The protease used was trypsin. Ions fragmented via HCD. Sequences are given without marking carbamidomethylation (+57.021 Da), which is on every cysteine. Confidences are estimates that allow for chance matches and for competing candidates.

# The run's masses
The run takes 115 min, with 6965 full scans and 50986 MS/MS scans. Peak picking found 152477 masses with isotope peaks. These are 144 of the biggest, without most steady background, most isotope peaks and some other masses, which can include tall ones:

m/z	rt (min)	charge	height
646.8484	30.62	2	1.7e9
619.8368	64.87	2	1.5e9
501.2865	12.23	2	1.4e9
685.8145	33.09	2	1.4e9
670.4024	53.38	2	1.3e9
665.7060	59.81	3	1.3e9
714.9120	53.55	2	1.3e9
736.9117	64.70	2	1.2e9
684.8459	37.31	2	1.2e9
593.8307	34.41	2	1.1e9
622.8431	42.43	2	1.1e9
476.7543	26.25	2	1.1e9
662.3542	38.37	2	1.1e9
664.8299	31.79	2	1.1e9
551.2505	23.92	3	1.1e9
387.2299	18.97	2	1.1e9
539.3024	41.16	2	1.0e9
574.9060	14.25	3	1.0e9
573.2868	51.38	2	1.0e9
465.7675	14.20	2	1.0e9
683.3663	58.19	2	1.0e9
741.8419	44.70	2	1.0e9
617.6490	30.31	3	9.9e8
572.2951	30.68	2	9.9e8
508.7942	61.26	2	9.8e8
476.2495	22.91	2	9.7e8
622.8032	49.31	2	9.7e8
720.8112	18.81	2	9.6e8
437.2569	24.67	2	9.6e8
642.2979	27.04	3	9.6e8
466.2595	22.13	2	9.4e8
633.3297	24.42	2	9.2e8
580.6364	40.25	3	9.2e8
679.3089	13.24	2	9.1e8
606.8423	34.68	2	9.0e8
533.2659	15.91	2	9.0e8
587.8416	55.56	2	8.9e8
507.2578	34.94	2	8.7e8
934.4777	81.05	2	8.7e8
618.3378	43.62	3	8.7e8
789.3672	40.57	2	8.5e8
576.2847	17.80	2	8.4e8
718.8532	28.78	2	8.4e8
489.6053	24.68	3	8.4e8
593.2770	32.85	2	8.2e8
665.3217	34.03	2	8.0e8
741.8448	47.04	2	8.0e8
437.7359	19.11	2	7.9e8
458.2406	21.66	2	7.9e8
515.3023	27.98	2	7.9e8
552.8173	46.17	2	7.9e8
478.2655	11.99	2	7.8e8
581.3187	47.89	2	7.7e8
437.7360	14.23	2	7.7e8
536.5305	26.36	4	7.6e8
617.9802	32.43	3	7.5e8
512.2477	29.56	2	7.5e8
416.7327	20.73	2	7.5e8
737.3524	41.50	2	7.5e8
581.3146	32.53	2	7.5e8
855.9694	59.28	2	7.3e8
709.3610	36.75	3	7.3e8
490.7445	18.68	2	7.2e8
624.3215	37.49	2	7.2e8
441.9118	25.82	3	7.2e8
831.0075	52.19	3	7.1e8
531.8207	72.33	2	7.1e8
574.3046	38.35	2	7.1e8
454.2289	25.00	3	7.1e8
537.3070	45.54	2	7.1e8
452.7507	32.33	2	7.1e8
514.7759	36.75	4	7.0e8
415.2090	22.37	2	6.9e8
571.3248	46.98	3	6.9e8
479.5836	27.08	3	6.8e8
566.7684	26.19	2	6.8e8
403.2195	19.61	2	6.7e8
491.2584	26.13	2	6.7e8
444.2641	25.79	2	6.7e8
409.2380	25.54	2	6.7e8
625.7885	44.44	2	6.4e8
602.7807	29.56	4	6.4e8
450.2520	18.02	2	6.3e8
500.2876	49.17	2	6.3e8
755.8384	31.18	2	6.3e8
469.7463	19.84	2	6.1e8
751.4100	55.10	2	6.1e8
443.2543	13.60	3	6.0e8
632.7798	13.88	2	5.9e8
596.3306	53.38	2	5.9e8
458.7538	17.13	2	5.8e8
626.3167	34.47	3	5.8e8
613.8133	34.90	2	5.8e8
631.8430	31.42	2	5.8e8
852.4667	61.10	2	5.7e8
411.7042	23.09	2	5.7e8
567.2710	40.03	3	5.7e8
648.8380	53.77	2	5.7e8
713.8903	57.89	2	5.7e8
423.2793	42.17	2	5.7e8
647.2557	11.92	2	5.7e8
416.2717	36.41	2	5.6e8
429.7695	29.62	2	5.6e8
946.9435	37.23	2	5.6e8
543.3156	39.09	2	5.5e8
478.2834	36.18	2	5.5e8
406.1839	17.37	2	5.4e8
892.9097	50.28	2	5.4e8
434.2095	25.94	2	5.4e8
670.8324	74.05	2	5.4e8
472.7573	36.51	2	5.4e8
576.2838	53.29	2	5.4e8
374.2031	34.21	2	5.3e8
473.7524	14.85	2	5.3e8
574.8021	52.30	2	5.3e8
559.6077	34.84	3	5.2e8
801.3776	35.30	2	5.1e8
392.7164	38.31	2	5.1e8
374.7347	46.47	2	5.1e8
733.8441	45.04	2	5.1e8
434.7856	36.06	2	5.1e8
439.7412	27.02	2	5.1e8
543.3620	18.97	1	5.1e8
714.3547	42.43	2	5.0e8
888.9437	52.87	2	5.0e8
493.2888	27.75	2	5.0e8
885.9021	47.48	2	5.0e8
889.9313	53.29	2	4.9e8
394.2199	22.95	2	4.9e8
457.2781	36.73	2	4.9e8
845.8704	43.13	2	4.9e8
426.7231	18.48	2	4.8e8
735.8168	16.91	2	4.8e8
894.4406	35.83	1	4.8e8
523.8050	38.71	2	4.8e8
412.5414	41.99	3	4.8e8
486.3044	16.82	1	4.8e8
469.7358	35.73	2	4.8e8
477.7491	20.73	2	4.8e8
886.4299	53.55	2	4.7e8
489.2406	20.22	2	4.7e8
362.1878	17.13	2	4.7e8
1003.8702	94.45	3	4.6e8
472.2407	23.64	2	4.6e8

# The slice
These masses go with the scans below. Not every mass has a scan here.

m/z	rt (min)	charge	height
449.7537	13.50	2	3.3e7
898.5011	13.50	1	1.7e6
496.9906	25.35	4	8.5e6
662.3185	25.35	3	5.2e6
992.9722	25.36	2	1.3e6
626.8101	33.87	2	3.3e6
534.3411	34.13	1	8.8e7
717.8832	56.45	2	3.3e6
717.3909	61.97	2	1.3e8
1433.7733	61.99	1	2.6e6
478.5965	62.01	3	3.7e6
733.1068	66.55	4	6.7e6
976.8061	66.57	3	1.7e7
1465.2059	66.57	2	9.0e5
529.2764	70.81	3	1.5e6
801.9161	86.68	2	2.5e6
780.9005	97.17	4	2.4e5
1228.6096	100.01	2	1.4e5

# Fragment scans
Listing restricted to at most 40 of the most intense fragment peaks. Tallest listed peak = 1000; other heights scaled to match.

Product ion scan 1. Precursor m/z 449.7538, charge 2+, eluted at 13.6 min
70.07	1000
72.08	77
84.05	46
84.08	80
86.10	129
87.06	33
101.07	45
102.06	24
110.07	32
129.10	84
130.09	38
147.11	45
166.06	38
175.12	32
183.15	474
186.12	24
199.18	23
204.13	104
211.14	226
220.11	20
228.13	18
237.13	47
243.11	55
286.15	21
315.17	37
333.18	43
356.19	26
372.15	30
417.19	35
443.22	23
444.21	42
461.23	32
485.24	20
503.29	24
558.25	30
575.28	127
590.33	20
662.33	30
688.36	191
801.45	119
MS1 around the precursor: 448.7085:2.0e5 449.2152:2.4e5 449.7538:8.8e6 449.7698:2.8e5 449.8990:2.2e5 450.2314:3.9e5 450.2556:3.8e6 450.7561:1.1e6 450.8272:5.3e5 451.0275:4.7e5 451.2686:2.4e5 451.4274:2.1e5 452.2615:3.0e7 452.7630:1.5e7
Matches: {"PLINQEGK": 0.99}
Peak assignments: 147.11 y_1 | 204.13 y_2 | 333.18 y_3 | 461.23 y_4 | 575.28 y_5 | 688.36 y_6 | 801.45 y_7 | 211.14 b_2 | 129.10 y_1-H2O | 130.09 y_1-NH3 | 186.12 y_2-H2O | 315.17 y_3-H2O | 443.22 y_4-H2O | 444.21 y_4-NH3 | 558.25 y_5-NH3 | 183.15 a_2 | 228.13 internal-IN | 243.11 internal-NQ | 356.19 internal-INQ | 372.15 internal-NQE | 485.24 internal-INQE | 70.07 P immonium | 84.05 E-H2O immonium | 84.08 K-NH3 immonium | 86.10 L/I immonium | 87.06 N immonium | 101.07 Q immonium | 102.06 E immonium

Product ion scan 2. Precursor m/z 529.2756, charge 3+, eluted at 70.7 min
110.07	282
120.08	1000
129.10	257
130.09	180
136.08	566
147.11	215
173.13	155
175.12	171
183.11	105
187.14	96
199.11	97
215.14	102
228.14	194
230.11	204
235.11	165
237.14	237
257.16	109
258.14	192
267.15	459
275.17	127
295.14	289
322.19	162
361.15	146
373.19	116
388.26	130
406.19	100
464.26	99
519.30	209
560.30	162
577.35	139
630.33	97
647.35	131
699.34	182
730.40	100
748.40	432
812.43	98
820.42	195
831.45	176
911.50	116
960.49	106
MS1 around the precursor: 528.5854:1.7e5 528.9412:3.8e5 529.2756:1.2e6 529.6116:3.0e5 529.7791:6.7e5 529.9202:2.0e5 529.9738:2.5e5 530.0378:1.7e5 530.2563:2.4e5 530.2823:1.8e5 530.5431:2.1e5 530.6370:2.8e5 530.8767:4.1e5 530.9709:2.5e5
Matches: {"FFLTDNVTQMLQK picked at isotope +1": 0.98}
Peak assignments: 147.11 y_1 | 275.17 y_2 | 388.26 y_3 | 519.30 y_4 | 647.35 y_5 | 748.40 y_6 | 295.14 b_2 | 129.10 y_1-H2O | 130.09 y_1-NH3 | 257.16 y_2-H2O | 258.14 y_2-NH3 | 630.33 y_5-NH3 | 267.15 a_2 | 187.14 internal-LT-CO | 215.14 internal-LT | 230.11 internal-TQ | 361.15 internal-TQM | 373.19 internal-QML | 120.08 F immonium

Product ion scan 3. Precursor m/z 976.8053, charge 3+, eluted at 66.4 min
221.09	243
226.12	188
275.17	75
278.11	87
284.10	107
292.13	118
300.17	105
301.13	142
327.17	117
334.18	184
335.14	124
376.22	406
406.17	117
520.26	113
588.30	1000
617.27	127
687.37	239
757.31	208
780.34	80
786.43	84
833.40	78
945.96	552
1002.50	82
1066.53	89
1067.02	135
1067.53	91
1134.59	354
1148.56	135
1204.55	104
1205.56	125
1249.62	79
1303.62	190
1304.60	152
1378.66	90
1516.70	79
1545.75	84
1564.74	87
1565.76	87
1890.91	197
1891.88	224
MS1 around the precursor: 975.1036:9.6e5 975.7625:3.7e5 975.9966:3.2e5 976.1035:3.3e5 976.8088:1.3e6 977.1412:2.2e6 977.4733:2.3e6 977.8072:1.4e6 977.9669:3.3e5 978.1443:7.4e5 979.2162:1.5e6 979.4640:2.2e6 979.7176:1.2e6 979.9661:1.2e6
Matches: {"GYIWNYGALPQTWEDPNHVVPDTGAK": 0.99}
Peak assignments: 275.17 y_3 | 376.22 y_4 | 588.30 y_6 | 687.37 y_7 | 786.43 y_8 | 1134.59 y_11 | 1249.62 y_12 | 1378.66 y_13 | 1564.74 y_14 | 833.40 y_15^2 | 1890.91 y_17 | 945.96 y_17^2 | 1002.50 y_18^2 | 1066.53 y_20^2 | 221.09 b_2 | 334.18 b_3 | 520.26 b_4 | 1891.88 b_16 | 617.27 b_5-NH3 | 780.34 b_6-NH3 | 226.12 internal-PQ | 278.11 internal-NY | 292.13 internal-YGA | 300.17 internal-IW | 301.13 internal-WN | 327.17 internal-PQT | 335.14 internal-NYG | 406.17 internal-NYGA | 757.31 internal-PQTWED

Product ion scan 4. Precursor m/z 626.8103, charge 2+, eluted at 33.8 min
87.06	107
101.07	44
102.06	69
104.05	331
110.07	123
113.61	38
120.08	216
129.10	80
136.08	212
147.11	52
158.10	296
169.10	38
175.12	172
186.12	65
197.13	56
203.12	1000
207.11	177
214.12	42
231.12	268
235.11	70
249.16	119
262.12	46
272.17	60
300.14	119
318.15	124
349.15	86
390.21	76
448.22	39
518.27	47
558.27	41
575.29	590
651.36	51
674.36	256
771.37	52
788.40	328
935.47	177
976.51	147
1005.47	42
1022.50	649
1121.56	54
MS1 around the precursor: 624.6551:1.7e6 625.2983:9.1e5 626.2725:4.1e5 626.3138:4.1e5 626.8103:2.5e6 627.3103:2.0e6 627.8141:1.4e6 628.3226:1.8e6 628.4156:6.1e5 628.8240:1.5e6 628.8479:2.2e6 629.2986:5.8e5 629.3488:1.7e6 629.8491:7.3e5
Matches: {"MVSFNVGQSGAR": 0.99}
Peak assignments: 175.12 y_1 | 390.21 y_4 | 518.27 y_5 | 575.29 y_6 | 674.36 y_7 | 788.40 y_8 | 935.47 y_9 | 1022.50 y_10 | 231.12 b_2 | 318.15 b_3 | 558.27 y_6-NH3 | 771.37 y_8-NH3 | 1005.47 y_10-NH3 | 300.14 b_3-H2O | 203.12 a_2 | 186.12 internal-NV-CO | 207.11 internal-SF-CO | 214.12 internal-NV | 235.11 internal-SF | 262.12 internal-FN | 349.15 internal-SFN | 448.22 internal-VSFN | 87.06 N immonium | 101.07 Q immonium | 104.05 M immonium | 120.08 F immonium

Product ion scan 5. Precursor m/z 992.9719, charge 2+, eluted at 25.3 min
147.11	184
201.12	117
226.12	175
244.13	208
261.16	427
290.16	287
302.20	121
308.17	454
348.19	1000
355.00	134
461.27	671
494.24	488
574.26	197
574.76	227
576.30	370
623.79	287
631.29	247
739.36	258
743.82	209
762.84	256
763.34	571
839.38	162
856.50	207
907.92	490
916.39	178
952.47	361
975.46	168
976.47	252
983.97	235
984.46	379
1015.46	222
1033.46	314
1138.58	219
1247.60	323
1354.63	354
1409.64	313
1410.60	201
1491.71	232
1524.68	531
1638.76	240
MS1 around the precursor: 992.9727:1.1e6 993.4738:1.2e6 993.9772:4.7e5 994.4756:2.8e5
Matches: {"GIHGEHSESVGGVYDISNK": 0.99}
Peak assignments: 147.11 y_1 | 261.16 y_2 | 348.19 y_3 | 461.27 y_4 | 576.30 y_5 | 739.36 y_6 | 952.47 y_9 | 1138.58 y_11 | 1354.63 y_13 | 1491.71 y_14 | 839.38 y_16^2 | 907.92 y_17^2 | 308.17 b_3 | 494.24 b_5 | 631.29 b_6 | 1033.46 b_10 | 574.26 b_12^2 | 623.79 b_13^2 | 1409.64 b_14 | 1524.68 b_15 | 762.84 b_15^2 | 244.13 y_2-NH3 | 290.16 b_3-H2O | 916.39 b_9-H2O | 1015.46 b_10-H2O | 983.97 p-H2O^2 | 984.46 p-NH3^2 | 201.12 internal-IS | 574.76 b_12^2 13C

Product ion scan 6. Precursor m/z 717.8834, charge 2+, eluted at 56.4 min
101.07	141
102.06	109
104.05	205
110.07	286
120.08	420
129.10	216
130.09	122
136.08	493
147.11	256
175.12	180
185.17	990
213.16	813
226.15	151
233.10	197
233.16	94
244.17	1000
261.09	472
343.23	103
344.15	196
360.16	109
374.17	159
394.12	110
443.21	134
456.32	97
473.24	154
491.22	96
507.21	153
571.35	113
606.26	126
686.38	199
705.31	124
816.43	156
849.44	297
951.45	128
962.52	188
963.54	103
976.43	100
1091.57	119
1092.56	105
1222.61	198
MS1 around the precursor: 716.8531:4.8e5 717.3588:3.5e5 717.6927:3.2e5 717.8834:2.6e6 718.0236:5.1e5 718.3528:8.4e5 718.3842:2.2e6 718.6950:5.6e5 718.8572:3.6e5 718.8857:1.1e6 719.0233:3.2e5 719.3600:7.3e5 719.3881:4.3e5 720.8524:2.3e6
Matches: {"IVMELYN[Deamidated]DIVPK": 0.99}
Peak assignments: 147.11 y_1 | 244.17 y_2 | 343.23 y_3 | 456.32 y_4 | 571.35 y_5 | 686.38 y_6 | 849.44 y_7 | 962.52 y_8 | 1091.57 y_9 | 1222.61 y_10 | 213.16 b_2 | 473.24 b_4 | 129.10 y_1-H2O | 130.09 y_1-NH3 | 226.15 y_2-H2O | 185.17 a_2 | 233.10 internal-ME-CO | 261.09 internal-ME | 344.15 internal-N[Deamidated]DI | 360.16 internal-VME | 374.17 internal-MEL | 394.12 internal-YN[Deamidated]D | 443.21 internal-N[Deamidated]DIV | 507.21 internal-LYN[Deamidated]D | 102.06 E immonium | 104.05 M immonium | 136.08 Y immonium

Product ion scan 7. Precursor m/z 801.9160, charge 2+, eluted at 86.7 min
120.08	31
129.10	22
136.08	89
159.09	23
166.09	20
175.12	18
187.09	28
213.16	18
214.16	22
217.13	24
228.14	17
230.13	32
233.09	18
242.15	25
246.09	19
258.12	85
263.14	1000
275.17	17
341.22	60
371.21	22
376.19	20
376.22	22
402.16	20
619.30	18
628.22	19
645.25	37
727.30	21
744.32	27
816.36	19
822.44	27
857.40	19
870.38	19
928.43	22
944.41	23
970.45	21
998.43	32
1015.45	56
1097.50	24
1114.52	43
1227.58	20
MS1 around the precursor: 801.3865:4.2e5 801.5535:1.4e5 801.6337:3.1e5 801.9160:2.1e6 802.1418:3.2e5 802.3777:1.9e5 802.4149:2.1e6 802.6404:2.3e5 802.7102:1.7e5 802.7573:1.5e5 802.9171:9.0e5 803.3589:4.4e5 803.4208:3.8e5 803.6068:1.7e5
Matches: {"AWIDTNDAGAVLIPF": 0.98}
Peak assignments: 166.09 y_1 | 263.14 y_2 | 376.22 y_3 | 258.12 b_2 | 371.21 b_3 | 816.36 b_7 | 944.41 b_9 | 1015.45 b_10 | 1114.52 b_11 | 998.43 b_10-NH3 | 1097.50 b_11-NH3 | 230.13 a_2 | 213.16 internal-VL | 228.14 internal-GAV | 341.22 internal-GAVL | 402.16 internal-TNDA | 120.08 F immonium | 159.09 W immonium

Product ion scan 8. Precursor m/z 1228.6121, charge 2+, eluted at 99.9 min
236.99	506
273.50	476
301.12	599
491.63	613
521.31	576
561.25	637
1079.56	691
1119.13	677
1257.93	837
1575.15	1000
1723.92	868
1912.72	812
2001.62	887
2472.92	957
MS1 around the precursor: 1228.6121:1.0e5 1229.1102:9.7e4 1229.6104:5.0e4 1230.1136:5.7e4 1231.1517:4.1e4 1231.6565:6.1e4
Matches: {"ANDYVAVSEVIESMADLQQFVK": 0.60}
Peak assignments: 521.31 y_4 | 1079.56 y_9 | 301.12 b_3

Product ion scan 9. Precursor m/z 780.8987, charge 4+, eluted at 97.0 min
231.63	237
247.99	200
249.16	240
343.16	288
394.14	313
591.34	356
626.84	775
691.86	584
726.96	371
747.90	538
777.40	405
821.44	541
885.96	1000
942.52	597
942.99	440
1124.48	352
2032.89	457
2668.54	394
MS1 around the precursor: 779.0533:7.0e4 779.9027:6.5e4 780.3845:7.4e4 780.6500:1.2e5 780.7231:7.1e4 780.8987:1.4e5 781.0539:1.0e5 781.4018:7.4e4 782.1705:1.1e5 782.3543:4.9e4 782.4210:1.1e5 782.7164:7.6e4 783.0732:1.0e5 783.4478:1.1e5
Matches: {"FMDLFPNGAELLEFLEANDNPRPVTIR picked at isotope +2": 0.30, "FMDLFPN[Deamidated]GAELLEFLEANDNPRPVTIR picked at isotope +1": 0.25}
The 1 Da shift has two readings: isotope or deamidation.
Peak assignments (top candidate): 626.84 y_11^2 | 747.90 y_13^2 | 821.44 y_14^2 | 885.96 y_15^2 | 394.14 b_3

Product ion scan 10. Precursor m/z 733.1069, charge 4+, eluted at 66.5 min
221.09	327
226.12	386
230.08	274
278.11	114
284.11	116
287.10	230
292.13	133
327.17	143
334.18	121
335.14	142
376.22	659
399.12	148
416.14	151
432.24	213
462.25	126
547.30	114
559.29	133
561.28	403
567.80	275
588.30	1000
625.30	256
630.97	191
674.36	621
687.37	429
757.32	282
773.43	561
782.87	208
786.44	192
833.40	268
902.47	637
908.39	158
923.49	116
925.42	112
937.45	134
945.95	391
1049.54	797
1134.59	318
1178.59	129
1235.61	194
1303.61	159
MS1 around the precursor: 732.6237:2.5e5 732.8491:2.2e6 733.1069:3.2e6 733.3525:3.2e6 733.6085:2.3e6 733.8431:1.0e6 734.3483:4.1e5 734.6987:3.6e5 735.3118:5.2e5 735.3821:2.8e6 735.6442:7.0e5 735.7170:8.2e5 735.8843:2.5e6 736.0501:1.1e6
Matches: {"GYIWNYGALPQTWEDPNHVVPDTGAK picked at isotope +1": 0.99}
Peak assignments: 376.22 y_4 | 588.30 y_6 | 687.37 y_7 | 786.44 y_8 | 923.49 y_9 | 462.25 y_9^2 | 1134.59 y_11 | 567.80 y_11^2 | 782.87 y_14^2 | 833.40 y_15^2 | 945.95 y_17^2 | 630.97 y_17^3 | 221.09 b_2 | 334.18 b_3 | 925.42 b_8 | 559.29 y_11-NH3^2 | 908.39 b_8-NH3 | 226.12 internal-PQ | 278.11 internal-NY | 292.13 internal-YGA | 327.17 internal-PQT | 335.14 internal-NYG | 547.30 internal-PNHVV | 757.32 internal-PQTWED

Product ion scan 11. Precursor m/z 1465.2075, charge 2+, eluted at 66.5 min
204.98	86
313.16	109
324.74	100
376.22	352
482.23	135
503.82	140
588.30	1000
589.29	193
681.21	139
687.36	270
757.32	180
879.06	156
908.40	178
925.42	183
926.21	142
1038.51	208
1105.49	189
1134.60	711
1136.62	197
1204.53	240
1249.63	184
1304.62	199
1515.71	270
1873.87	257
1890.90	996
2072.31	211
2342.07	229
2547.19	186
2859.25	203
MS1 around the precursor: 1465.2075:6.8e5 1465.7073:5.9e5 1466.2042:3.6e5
Matches: {"GYIWNYGALPQTWEDPNHVVPDTGAK picked at isotope +1": 0.90}
Peak assignments: 376.22 y_4 | 588.30 y_6 | 687.36 y_7 | 1134.60 y_11 | 1249.63 y_12 | 1890.90 y_17 | 925.42 b_8 | 1038.51 b_9 | 908.40 b_8-NH3 | 1873.87 b_16-H2O | 757.32 internal-PQTWED

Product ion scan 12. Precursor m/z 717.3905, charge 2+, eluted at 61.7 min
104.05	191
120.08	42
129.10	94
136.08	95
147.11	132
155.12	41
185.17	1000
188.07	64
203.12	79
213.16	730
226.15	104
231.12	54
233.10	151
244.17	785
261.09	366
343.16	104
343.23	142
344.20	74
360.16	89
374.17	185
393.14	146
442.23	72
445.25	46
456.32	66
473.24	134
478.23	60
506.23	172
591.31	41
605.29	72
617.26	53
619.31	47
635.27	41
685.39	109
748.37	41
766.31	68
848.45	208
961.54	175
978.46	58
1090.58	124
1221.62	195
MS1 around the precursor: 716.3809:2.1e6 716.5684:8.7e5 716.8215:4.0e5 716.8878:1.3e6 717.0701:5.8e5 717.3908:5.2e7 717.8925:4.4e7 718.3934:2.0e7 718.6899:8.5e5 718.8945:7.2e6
Relative to scan 6, the neutral mass is about 0.99 Da lighter. The peaks in common include scan 6's b_2, b_4, y_1, y_2, y_3 and y_4. Shifted by that mass: scan 6's y_6 to 685.39, y_7 to 848.45, y_8 to 961.54, y_9 to 1090.58, y_10 to 1221.62.
Matches: {"IVMELYNDIVPK": 0.99}
Peak assignments: 147.11 y_1 | 244.17 y_2 | 343.23 y_3 | 456.32 y_4 | 685.39 y_6 | 848.45 y_7 | 961.54 y_8 | 1090.58 y_9 | 1221.62 y_10 | 213.16 b_2 | 344.20 b_3 | 473.24 b_4 | 978.46 b_8 | 129.10 y_1-H2O | 226.15 y_2-H2O | 185.17 a_2 | 445.25 a_4 | 203.12 internal-VM-CO | 231.12 internal-VM | 233.10 internal-ME-CO | 261.09 internal-ME | 343.16 internal-NDI | 360.16 internal-VME | 374.17 internal-MEL | 393.14 internal-YND | 442.23 internal-NDIV | 506.23 internal-LYND | 104.05 M immonium | 136.08 Y immonium

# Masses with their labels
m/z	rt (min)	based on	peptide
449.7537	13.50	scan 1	PLINQEGK
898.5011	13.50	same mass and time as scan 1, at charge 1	PLINQEGK
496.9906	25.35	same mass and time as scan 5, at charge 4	GIHGEHSESVGGVYDISNK
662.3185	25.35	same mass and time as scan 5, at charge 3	GIHGEHSESVGGVYDISNK
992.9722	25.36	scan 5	GIHGEHSESVGGVYDISNK
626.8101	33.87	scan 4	MVSFNVGQSGAR
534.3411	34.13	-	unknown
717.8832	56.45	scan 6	IVMELYN[Deamidated]DIVPK
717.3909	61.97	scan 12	IVMELYNDIVPK
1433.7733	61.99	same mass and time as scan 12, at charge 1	IVMELYNDIVPK
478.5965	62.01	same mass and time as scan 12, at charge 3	IVMELYNDIVPK
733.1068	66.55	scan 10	GYIWNYGALPQTWEDPNHVVPDTGAK picked at isotope +1
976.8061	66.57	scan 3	GYIWNYGALPQTWEDPNHVVPDTGAK
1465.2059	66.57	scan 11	GYIWNYGALPQTWEDPNHVVPDTGAK picked at isotope +1
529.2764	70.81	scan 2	FFLTDNVTQMLQK picked at isotope +1
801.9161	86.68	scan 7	AWIDTNDAGAVLIPF
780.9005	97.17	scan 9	FMDLFPNGAELLEFLEANDNPRPVTIR picked at isotope +2 (only a guess)
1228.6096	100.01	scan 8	ANDYVAVSEVIESMADLQQFVK (uncertain)